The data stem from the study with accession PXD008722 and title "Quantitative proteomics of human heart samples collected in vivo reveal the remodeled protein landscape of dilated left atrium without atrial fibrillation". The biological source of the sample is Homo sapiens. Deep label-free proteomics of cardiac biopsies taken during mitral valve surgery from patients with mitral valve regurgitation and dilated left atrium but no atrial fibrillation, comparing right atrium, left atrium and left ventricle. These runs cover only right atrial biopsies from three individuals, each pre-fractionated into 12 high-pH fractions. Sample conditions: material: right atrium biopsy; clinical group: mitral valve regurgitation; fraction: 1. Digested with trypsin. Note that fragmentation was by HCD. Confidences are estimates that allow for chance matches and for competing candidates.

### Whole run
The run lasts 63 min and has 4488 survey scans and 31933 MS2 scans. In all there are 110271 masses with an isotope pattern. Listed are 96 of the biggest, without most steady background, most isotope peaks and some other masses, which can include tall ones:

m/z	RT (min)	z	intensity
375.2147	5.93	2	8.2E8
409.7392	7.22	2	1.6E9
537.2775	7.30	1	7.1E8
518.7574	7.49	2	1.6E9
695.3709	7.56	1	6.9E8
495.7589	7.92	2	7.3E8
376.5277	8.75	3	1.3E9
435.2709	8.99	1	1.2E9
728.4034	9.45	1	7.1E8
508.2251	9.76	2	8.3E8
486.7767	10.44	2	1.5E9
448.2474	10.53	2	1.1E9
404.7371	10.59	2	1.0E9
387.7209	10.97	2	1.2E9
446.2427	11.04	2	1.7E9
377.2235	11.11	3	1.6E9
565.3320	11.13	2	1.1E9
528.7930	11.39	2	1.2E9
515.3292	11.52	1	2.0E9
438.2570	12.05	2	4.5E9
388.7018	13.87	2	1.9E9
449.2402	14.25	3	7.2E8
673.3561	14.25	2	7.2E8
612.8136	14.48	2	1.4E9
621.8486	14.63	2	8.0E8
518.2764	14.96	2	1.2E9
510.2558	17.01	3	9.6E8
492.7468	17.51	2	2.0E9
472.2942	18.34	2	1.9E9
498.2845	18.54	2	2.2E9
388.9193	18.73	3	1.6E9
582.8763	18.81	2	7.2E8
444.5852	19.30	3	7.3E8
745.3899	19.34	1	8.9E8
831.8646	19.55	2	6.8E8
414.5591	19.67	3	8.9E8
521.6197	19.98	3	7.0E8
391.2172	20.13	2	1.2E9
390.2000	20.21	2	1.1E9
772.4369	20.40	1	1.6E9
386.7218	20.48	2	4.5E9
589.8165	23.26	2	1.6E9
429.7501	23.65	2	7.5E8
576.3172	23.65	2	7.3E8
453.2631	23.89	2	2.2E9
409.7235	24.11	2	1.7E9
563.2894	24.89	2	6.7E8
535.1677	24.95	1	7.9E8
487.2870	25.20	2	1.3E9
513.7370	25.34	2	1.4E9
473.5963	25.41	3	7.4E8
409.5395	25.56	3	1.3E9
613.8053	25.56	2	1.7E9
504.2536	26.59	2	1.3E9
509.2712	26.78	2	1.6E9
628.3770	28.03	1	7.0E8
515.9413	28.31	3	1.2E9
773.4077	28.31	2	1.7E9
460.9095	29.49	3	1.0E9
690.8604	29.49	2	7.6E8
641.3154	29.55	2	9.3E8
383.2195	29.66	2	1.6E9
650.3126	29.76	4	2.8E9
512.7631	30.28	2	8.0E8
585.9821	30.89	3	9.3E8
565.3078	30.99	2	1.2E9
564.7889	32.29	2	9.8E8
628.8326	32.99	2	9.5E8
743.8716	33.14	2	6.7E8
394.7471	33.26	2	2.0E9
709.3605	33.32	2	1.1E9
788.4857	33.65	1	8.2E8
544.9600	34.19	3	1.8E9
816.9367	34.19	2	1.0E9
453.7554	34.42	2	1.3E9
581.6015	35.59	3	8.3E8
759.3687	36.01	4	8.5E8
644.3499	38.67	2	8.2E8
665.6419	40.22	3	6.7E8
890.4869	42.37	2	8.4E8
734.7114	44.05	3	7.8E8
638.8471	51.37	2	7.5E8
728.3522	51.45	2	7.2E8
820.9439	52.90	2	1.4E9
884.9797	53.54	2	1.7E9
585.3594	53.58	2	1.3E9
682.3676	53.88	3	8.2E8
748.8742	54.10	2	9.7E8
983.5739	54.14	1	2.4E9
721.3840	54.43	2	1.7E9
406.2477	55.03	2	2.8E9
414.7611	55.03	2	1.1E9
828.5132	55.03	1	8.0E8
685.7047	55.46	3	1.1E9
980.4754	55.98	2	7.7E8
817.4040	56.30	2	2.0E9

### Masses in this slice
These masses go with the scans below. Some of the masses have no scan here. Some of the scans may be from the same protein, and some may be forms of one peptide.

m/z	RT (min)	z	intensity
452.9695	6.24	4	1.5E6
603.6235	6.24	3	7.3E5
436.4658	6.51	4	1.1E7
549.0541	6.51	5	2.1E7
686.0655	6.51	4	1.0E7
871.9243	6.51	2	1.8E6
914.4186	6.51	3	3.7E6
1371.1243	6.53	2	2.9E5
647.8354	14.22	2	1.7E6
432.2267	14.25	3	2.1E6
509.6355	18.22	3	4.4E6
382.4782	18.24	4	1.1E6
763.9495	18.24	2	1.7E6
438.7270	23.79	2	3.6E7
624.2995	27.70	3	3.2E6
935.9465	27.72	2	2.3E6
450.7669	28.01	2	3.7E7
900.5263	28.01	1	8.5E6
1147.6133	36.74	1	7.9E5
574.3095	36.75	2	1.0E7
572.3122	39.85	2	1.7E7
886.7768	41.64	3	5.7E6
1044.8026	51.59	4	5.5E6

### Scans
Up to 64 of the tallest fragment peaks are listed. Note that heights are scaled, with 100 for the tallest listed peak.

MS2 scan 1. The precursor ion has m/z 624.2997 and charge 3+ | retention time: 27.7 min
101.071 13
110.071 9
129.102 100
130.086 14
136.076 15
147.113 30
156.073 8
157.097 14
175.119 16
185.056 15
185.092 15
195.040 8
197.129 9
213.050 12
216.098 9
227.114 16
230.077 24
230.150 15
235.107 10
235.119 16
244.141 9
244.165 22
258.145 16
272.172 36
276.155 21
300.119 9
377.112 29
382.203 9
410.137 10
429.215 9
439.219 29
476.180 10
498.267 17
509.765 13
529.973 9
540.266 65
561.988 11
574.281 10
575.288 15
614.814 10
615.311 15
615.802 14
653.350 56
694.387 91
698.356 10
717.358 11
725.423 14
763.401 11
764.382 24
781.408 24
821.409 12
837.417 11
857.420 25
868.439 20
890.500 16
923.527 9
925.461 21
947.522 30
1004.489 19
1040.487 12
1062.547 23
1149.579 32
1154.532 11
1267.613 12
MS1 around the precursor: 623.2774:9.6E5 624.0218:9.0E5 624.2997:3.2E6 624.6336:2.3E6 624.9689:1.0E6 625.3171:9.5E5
Interpretation: DNM[Oxidation]VKLNDGSQITYEK
Conf.: 0.99
Other contenders: none
Fragment matches: 101.071 is immonium Q, 129.102 is y1-H2O, 130.086 is y1-NH3, 136.076 is immonium Y, 147.113 is y1, 213.050 is b2-NH3, 230.077 is b2, 258.145 is y2-H2O, 276.155 is y2, 377.112 is b3, 382.203 is y6-H2O²⁺, 439.219 is y3, 476.180 is b4, 540.266 is y4, 653.350 is y5, 698.356 is y12²⁺, 717.358 is b6, 763.401 is y6-H2O, 764.382 is y6-NH3, 781.408 is y6, 821.409 is y14²⁺, 868.439 is y7, 925.461 is y8, 1040.487 is y9, 1154.532 is y10, 1267.613 is y11

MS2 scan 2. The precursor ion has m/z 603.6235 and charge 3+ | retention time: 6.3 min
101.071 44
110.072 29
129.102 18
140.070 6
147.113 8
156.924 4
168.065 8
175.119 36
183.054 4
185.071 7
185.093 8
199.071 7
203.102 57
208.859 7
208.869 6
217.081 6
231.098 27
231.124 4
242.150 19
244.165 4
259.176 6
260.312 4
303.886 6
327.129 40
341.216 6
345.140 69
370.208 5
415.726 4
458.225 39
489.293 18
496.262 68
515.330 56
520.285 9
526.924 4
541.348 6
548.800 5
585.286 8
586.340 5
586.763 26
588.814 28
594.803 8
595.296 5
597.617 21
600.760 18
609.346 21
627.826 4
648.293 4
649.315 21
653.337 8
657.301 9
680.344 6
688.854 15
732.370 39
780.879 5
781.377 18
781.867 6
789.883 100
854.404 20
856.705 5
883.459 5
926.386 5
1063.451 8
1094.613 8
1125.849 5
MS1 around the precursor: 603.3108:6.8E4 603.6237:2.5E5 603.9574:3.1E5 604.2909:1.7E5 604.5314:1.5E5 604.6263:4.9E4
Interpretation: TEDSAEHRHHLPSHR
Conf.: 0.99
Other contenders: none
Fragment matches: 110.072 is immonium H, 175.119 is y1, 185.093 is int PS, 203.102 is a2, 231.098 is b2, 496.262 is y4, 520.285 is y8²⁺, 526.924 is y13³⁺, 588.814 is y9²⁺, 597.617 is parent-H2O³⁺, 600.760 is b10²⁺, 609.346 is y5, 648.293 is b11-H2O²⁺, 653.337 is y10²⁺, 657.301 is b11²⁺, 680.344 is y11-NH3²⁺, 688.854 is y11²⁺, 732.370 is y12²⁺, 780.879 is y13-H2O²⁺, 781.377 is y13-NH3²⁺, 789.883 is y13²⁺, 854.404 is y14²⁺, 883.459 is y7, 926.386 is b8, 1063.451 is b9

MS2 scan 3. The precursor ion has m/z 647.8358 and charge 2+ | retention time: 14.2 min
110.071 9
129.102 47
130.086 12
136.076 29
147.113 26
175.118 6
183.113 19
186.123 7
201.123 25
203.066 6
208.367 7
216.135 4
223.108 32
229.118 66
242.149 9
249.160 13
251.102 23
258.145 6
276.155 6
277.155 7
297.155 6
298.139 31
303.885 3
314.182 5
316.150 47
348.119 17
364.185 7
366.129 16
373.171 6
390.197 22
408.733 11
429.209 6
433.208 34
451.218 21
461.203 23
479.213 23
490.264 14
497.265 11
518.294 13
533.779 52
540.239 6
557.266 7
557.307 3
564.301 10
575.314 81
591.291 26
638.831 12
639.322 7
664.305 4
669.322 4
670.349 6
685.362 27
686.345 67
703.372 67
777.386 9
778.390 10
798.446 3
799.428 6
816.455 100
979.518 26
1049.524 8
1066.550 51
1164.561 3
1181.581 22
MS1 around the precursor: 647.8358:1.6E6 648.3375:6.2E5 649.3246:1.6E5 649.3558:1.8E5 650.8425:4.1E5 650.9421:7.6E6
Interpretation: LN[Deamidated]SYIQGKNEK
Conf.: 0.99
Other contenders: none
Fragment matches: 129.102 is y1-H2O, 130.086 is y1-NH3, 136.076 is immonium Y, 147.113 is y1, 186.123 is int GK, 201.123 is a2, 203.066 is int N[Deamidated]S, 223.108 is int SY-CO, 229.118 is b2, 242.149 is int IQ, 249.160 is int YI-CO, 251.102 is int SY, 258.145 is y2-H2O, 276.155 is y2, 277.155 is int YI, 298.139 is b3-H2O, 314.182 is int QGK, 316.150 is b3, 348.119 is int N[Deamidated]SY-H2O, 364.185 is int SYI, 366.129 is int N[Deamidated]SY, 373.171 is y3-NH3, 390.197 is y3, 408.733 is y7²⁺, 429.209 is int GKNE, 451.218 is a4, 461.203 is b4-H2O, 479.213 is b4, 490.264 is y8²⁺, 518.294 is y4, 533.779 is y9²⁺, 557.307 is y5-H2O, 575.314 is y5, 591.291 is y10²⁺, 638.831 is parent-H2O²⁺, 639.322 is parent-NH3²⁺, 685.362 is y6-H2O, 686.345 is y6-NH3, 703.372 is y6, 798.446 is y7-H2O, 799.428 is y7-NH3, 816.455 is y7, 979.518 is y8, 1049.524 is y9-NH3, 1066.550 is y9, 1164.561 is y10-NH3, 1181.581 is y10

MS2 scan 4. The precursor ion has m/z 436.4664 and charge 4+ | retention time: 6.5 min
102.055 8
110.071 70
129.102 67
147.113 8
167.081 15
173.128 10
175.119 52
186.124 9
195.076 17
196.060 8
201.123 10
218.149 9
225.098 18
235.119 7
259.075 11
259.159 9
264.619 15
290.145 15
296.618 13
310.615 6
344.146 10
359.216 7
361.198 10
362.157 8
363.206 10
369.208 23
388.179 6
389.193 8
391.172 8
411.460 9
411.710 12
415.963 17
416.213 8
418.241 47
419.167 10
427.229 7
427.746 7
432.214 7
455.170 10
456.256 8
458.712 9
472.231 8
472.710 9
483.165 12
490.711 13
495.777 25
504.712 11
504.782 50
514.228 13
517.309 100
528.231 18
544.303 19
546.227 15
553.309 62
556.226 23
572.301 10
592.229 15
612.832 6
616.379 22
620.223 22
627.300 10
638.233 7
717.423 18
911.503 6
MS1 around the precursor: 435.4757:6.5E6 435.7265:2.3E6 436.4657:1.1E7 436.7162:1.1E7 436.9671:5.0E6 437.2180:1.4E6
Interpretation: EM[Oxidation]SHHPPGHTVVKDR
Conf.: 0.99
Other contenders: none
Fragment matches: 102.055 is a1, 110.071 is immonium H, 173.128 is int TV-CO, 175.119 is y1, 201.123 is int TV, 225.098 is int SH, 235.119 is int HP, 259.075 is b2-H2O, 259.159 is y4²⁺, 290.145 is y2, 310.615 is b5-H2O²⁺, 344.146 is int SHH-H2O, 359.216 is y6²⁺, 362.157 is int SHH, 369.208 is y10³⁺, 389.193 is int HPPG, 418.241 is y3, 427.746 is y7²⁺, 456.256 is y8²⁺, 483.165 is b4-H2O, 495.777 is y9-H2O²⁺, 504.712 is b9-H2O²⁺, 504.782 is y9²⁺, 517.309 is y4, 544.303 is y10-H2O²⁺, 553.309 is y10²⁺, 612.832 is y11-H2O²⁺, 616.379 is y5, 620.223 is b5-H2O, 638.233 is b5, 717.423 is y6, 911.503 is y8

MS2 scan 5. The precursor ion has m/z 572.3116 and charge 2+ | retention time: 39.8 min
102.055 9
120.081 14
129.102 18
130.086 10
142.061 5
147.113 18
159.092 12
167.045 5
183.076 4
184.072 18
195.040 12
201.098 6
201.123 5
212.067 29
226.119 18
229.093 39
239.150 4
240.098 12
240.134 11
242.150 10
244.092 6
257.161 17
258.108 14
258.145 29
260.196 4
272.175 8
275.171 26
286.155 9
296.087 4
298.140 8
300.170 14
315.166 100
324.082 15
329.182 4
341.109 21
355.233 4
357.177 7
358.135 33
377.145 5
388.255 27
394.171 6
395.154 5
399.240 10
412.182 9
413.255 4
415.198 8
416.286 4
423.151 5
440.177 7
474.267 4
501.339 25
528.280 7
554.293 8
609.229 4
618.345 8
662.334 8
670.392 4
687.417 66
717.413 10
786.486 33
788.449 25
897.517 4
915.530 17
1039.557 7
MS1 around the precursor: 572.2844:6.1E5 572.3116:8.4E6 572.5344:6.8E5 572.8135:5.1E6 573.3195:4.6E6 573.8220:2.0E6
Interpretation: NNEVWLIQK
Conf.: 0.99
Other contenders: none
Fragment matches: 102.055 is immonium E, 129.102 is y1-H2O, 130.086 is y1-NH3, 147.113 is y1, 159.092 is immonium W, 201.098 is a2, 212.067 is b2-NH3, 229.093 is b2, 242.150 is int IQ, 244.092 is int NE, 257.161 is y2-H2O, 258.145 is y2-NH3, 272.175 is int WL-CO, 275.171 is y2, 286.155 is int VW, 300.170 is int WL, 341.109 is b3-NH3, 355.233 is int LIQ, 358.135 is b3, 388.255 is y3, 399.240 is int VWL, 413.255 is int WLI, 415.198 is int EVW, 440.177 is b4-NH3, 501.339 is y4, 528.280 is int EVWL, 670.392 is y5-NH3, 687.417 is y5, 786.486 is y6, 897.517 is y7-H2O, 915.530 is y7

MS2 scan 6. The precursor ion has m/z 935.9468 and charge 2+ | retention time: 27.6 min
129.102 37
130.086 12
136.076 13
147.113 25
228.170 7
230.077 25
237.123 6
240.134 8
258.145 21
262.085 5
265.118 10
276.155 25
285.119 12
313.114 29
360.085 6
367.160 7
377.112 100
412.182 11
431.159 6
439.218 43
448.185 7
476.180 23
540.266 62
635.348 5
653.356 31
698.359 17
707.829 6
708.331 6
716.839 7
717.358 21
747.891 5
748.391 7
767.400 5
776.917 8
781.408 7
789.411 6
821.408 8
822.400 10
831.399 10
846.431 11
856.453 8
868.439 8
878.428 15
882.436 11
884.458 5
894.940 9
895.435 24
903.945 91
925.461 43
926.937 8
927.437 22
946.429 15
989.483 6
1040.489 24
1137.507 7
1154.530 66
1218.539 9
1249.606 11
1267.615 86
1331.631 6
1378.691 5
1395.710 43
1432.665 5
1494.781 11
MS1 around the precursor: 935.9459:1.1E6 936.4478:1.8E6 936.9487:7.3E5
Same neutral mass as scan 1, at another charge and at about the same time. The peaks in common include scan 1's y6, y7, y8, y9, y10, y11, y12²⁺ and y14²⁺.
Interpretation: DNM[Oxidation]VKLNDGSQITYEK
Conf.: 0.99
Other contenders: none
Fragment matches: 129.102 is y1-H2O, 130.086 is y1-NH3, 136.076 is immonium Y, 147.113 is y1, 228.170 is int VK, 230.077 is b2, 237.123 is int TY-CO, 258.145 is y2-H2O, 262.085 is int NM[Oxidation], 265.118 is int TY, 276.155 is y2, 313.114 is b3-CH4SO, 360.085 is b3-NH3, 377.112 is b3, 412.182 is b4-CH4SO, 439.218 is y3, 448.185 is a4, 476.180 is b4, 540.266 is y4, 653.356 is y5, 698.359 is y12²⁺, 707.829 is b13-H2O²⁺, 708.331 is b13-NH3²⁺, 716.839 is b13²⁺, 717.358 is b6, 747.891 is y13²⁺, 748.391 is y13²⁺ M+1, 767.400 is b7-CH4SO, 781.408 is y6, 789.411 is y14-CH4SO²⁺, 821.408 is y14²⁺, 831.399 is b7, 846.431 is y15-CH4SO²⁺, 868.439 is y7, 878.428 is y15²⁺, 882.436 is b8-CH4SO, 903.945 is parent-CH4SO²⁺, 925.461 is y8, 926.937 is parent-H2O²⁺, 927.437 is parent-NH3²⁺, 946.429 is b8, 1040.489 is y9, 1137.507 is y10-NH3, 1154.530 is y10, 1218.539 is b11, 1249.606 is y11-H2O, 1267.615 is y11, 1331.631 is b12, 1378.691 is y12-NH3, 1395.710 is y12, 1432.665 is b13, 1494.781 is y13

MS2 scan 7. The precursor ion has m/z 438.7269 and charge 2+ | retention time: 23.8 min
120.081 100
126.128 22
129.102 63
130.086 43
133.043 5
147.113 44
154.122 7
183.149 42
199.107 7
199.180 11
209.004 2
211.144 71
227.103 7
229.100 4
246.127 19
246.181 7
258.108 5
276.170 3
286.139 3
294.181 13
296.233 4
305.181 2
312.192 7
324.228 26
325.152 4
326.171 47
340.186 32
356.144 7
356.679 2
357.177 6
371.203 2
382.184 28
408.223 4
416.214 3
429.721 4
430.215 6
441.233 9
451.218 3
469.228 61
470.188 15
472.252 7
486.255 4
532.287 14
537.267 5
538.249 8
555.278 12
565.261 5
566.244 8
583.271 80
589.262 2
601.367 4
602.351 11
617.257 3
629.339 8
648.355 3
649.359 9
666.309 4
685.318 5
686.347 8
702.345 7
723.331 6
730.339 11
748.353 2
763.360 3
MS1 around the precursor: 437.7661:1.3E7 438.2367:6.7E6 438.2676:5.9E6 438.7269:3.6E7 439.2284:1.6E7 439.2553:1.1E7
Interpretation: LPEEAW[Trp->Kynurenin]K
Conf.: 0.35
Other contenders: LEPEAW[Trp->Kynurenin]K (prob. 0.35)
The order of two neighbouring residues is in doubt.
Fragment matches for the leading candidate: 129.102 is y1-H2O, 130.086 is y1-NH3, 147.113 is y1, 183.149 is a2, 211.144 is b2, 312.192 is a3, 340.186 is b3, 356.144 is int PEE, 382.184 is y6²⁺, 408.223 is y3, 429.721 is parent-H2O²⁺, 430.215 is parent-NH3²⁺, 441.233 is a4, 451.218 is b4-H2O, 469.228 is b4, 537.267 is y4, 617.257 is int PEEAW[Trp->Kynurenin], 666.309 is y5, 702.345 is a6, 730.339 is b6, 763.360 is y6

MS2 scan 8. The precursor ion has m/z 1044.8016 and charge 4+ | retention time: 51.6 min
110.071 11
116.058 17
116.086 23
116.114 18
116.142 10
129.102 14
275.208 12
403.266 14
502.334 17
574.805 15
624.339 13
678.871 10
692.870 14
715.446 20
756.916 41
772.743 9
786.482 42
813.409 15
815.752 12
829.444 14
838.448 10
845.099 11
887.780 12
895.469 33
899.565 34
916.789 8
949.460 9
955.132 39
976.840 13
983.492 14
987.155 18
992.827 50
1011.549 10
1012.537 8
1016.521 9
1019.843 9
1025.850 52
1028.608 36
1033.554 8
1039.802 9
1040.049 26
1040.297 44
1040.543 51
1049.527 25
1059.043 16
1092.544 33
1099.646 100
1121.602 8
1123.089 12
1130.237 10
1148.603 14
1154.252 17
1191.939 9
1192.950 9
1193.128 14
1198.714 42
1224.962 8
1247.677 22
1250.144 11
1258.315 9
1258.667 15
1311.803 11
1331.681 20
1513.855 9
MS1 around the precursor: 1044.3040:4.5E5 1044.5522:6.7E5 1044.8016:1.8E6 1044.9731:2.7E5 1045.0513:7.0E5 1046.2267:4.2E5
Interpretation: no confident match

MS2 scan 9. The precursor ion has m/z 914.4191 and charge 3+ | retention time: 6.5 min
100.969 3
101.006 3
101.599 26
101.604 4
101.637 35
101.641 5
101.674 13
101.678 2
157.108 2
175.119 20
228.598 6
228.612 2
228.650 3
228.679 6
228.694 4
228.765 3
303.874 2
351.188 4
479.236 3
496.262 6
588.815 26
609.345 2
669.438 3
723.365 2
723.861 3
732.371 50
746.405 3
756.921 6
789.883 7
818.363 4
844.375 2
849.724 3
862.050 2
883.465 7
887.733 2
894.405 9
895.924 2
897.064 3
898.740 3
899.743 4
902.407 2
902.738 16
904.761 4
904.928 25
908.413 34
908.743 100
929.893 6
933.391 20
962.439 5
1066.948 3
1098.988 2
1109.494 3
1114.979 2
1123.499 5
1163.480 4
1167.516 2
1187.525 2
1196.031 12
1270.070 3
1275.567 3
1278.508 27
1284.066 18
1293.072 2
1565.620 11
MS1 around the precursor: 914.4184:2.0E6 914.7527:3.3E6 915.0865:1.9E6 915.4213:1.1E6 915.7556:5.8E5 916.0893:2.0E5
Relative to scan 2, the neutral mass is about 932.39 Da heavier. The peaks in common include that scan's y1, y4, y5, y7, y9²⁺, y12²⁺ and y13²⁺. Moved by the same mass, divided by the ion's charge: that scan's b2 to 1163.480 (b11 here), b10²⁺ to 1066.948 (b19²⁺ here), b11²⁺ to 1123.499 (b20²⁺ here).
Interpretation: GHRGHGSEDTEDSAEHRHHLPSHR
Conf.: 0.99
Other contenders: none
Fragment matches: 157.108 is y1-H2O, 175.119 is y1, 351.188 is b3, 479.236 is y4-NH3, 496.262 is y4, 588.815 is y9²⁺, 609.345 is y5, 723.365 is y12-H2O²⁺, 723.861 is y12-NH3²⁺, 732.371 is y12²⁺, 746.405 is y6, 789.883 is y13²⁺, 818.363 is b8, 849.724 is y22³⁺, 883.465 is y7, 895.924 is y15-H2O²⁺, 904.928 is y15²⁺, 908.413 is parent-H2O³⁺, 908.743 is parent-NH3³⁺, 929.893 is b17²⁺, 933.391 is b9, 962.439 is y16²⁺, 1066.948 is b19²⁺, 1098.988 is y19²⁺, 1114.979 is b20-NH3²⁺, 1123.499 is b20²⁺, 1163.480 is b11, 1167.516 is y20²⁺, 1187.525 is y21-NH3²⁺, 1196.031 is y21²⁺, 1278.508 is b12, 1284.066 is b23²⁺, 1565.620 is b15

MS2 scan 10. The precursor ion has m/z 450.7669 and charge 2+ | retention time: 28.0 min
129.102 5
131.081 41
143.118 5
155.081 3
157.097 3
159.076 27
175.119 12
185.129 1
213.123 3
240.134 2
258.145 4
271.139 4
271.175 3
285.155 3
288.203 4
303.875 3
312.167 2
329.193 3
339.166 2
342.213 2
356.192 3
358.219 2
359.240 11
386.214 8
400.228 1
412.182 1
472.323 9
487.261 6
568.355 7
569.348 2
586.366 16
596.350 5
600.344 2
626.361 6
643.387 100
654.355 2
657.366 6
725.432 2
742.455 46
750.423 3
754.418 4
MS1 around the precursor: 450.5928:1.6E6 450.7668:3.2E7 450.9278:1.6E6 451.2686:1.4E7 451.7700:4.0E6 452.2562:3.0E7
Interpretation: SAVGNLALR
Conf.: 0.99
Other contenders: none
Fragment matches: 129.102 is int VG-CO, 131.081 is a2, 157.097 is int VG, 159.076 is b2, 175.119 is y1, 185.129 is int LA, 240.134 is b3-H2O, 258.145 is b3, 271.139 is int VGN, 271.175 is y2-NH3, 285.155 is int GNL, 288.203 is y2, 342.213 is y3-NH3, 356.192 is int GNLA, 359.240 is y3, 412.182 is b5-NH3, 472.323 is y4, 586.366 is y5, 626.361 is y6-NH3, 643.387 is y6, 725.432 is y7-NH3, 742.455 is y7
Probably co-isolated: RASAPLPGLSAPGR [z=3] - 329.193 is y3, 386.214 is b4, 400.228 is y4, 487.261 is y5, 596.350 is b6, 600.344 is y6, 657.366 is y7, 750.423 is b8, 754.418 is y8

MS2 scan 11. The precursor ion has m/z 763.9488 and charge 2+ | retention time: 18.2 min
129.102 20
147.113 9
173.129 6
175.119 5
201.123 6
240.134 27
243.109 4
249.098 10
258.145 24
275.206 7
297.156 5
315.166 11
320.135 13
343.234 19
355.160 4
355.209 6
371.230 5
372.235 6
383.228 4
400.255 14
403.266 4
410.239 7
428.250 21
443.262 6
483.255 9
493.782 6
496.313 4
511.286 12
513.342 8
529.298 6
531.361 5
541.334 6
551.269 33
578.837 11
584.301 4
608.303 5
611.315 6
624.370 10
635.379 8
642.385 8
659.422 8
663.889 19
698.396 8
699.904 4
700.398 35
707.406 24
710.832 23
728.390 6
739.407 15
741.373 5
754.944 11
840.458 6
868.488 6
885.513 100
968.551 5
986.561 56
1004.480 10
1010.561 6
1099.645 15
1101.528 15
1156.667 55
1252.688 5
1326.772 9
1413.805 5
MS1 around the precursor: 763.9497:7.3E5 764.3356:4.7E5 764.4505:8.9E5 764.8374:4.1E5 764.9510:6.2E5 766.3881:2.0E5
Interpretation: ISGLGLTPEQKQKK
Conf.: 0.99
Other contenders: none
Fragment matches: 129.102 is y1-H2O, 147.113 is y1, 173.129 is a2, 201.123 is b2, 240.134 is b3-H2O, 258.145 is b3, 275.206 is y2, 315.166 is int SGLG, 343.234 is a4, 355.160 is int PEQ, 371.230 is b4, 400.255 is a5, 403.266 is y3, 410.239 is b5-H2O, 428.250 is b5, 443.262 is y7²⁺, 483.255 is int PEQK, 493.782 is y8²⁺, 513.342 is a6, 531.361 is y4, 541.334 is b6, 578.837 is y10²⁺, 611.315 is int PEQKQ, 624.370 is b7-H2O, 635.379 is y11²⁺, 642.385 is b7, 659.422 is y5, 663.889 is y12²⁺, 698.396 is y13-H2O²⁺, 707.406 is y13²⁺, 739.407 is int PEQKQK, 754.944 is parent-H2O²⁺, 885.513 is y7, 968.551 is y8-H2O, 986.561 is y8, 1099.645 is y9, 1156.667 is y10, 1252.688 is b12, 1326.772 is y12, 1413.805 is y13

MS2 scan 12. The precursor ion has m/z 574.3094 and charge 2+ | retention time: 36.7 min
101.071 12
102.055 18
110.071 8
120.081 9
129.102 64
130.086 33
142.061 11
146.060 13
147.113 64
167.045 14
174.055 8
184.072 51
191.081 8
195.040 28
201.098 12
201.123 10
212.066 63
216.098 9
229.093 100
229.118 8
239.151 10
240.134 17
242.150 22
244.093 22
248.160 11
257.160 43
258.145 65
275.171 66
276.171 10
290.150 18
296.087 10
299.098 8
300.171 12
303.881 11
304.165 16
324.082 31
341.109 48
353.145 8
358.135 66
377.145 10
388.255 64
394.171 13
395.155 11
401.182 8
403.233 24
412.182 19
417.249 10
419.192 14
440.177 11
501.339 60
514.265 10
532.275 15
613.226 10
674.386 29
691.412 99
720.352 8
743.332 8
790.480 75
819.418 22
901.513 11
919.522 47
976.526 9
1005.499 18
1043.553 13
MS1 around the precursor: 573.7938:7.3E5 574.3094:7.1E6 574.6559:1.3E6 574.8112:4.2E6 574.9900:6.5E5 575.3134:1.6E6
Against scan 5, this peptide measures about 4.00 Da heavier. Recurring here: that scan's b2, b3, y1, y2, y3 and y4. Shifted by that mass: scan 5's y5 to 691.412, y6 to 790.480, y7 to 919.522.
Interpretation: NNEVW[Trp->Kynurenin]LIQK
Conf.: 0.90
Other contenders: none
Fragment matches: 101.071 is immonium Q, 102.055 is immonium E, 129.102 is y1-H2O, 130.086 is y1-NH3, 147.113 is y1, 201.098 is a2, 201.123 is int EV-CO, 212.066 is b2-NH3, 216.098 is int NE-CO, 229.093 is b2, 229.118 is int EV, 242.150 is int IQ, 244.093 is int NE, 257.160 is y2-H2O, 258.145 is y2-NH3, 275.171 is y2, 276.171 is int W[Trp->Kynurenin]L-CO, 290.150 is int VW[Trp->Kynurenin], 304.165 is int W[Trp->Kynurenin]L, 341.109 is b3-NH3, 358.135 is b3, 388.255 is y3, 401.182 is int EVW[Trp->Kynurenin]-H2O, 403.233 is int VW[Trp->Kynurenin]L, 417.249 is int W[Trp->Kynurenin]LI, 419.192 is int EVW[Trp->Kynurenin], 440.177 is b4-NH3, 501.339 is y4, 532.275 is int EVW[Trp->Kynurenin]L, 674.386 is y5-NH3, 691.412 is y5, 743.332 is b6-NH3, 790.480 is y6, 901.513 is y7-H2O, 919.522 is y7

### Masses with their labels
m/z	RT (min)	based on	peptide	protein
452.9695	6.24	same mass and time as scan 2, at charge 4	TEDSAEHRHHLPSHR	HRC
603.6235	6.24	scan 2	TEDSAEHRHHLPSHR	HRC
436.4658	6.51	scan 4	EM[Oxidation]SHHPPGHTVVKDR	HRC
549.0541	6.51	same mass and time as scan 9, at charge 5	GHRGHGSEDTEDSAEHRHHLPSHR	HRC
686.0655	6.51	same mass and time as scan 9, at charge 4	GHRGHGSEDTEDSAEHRHHLPSHR	HRC
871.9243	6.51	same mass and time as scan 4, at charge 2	EM[Oxidation]SHHPPGHTVVKDR	HRC
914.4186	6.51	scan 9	GHRGHGSEDTEDSAEHRHHLPSHR	HRC
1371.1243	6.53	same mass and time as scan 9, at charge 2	GHRGHGSEDTEDSAEHRHHLPSHR	HRC
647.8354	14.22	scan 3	LN[Deamidated]SYIQGKNEK	HEBP2
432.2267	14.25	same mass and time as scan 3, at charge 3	LN[Deamidated]SYIQGKNEK	HEBP2
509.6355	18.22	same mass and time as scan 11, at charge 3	ISGLGLTPEQKQKK	AIFM1
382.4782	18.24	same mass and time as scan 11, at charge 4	ISGLGLTPEQKQKK	AIFM1
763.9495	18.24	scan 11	ISGLGLTPEQKQKK	AIFM1
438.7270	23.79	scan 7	LPEEAW[Trp->Kynurenin]K (only a guess)	-
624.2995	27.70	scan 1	DNM[Oxidation]VKLNDGSQITYEK	AIFM1
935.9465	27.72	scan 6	DNM[Oxidation]VKLNDGSQITYEK	AIFM1
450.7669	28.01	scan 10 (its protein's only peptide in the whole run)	SAVGNLALR	OLFML1 (rests on one peptide)
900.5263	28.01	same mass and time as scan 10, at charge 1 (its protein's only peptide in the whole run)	SAVGNLALR	OLFML1 (rests on one peptide)
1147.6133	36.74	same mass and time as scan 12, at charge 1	NNEVW[Trp->Kynurenin]LIQK	HEBP2
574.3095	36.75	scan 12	NNEVW[Trp->Kynurenin]LIQK	HEBP2
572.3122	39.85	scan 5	NNEVWLIQK	HEBP2
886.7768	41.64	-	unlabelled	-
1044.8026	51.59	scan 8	unlabelled	-

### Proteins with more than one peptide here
- Scans 1, 6 and 11: 2 peptides of Apoptosis-inducing factor 1, mitochondrial (AIFM1, O95831). These scans cover residues 99-112 and 240-255 of its 613 residues.
- Scans 2, 4 and 9: 3 peptides of Sarcoplasmic reticulum histidine-rich calcium-binding protein (HRC, P23327). These scans cover residues 133-156 and 460-474 of its 699 residues.
- Scans 3, 5 and 12: 2 peptides of Heme-binding protein 2 (HEBP2, Q9Y5Z4). These scans cover residues 69-79 and 189-197 of its 205 residues.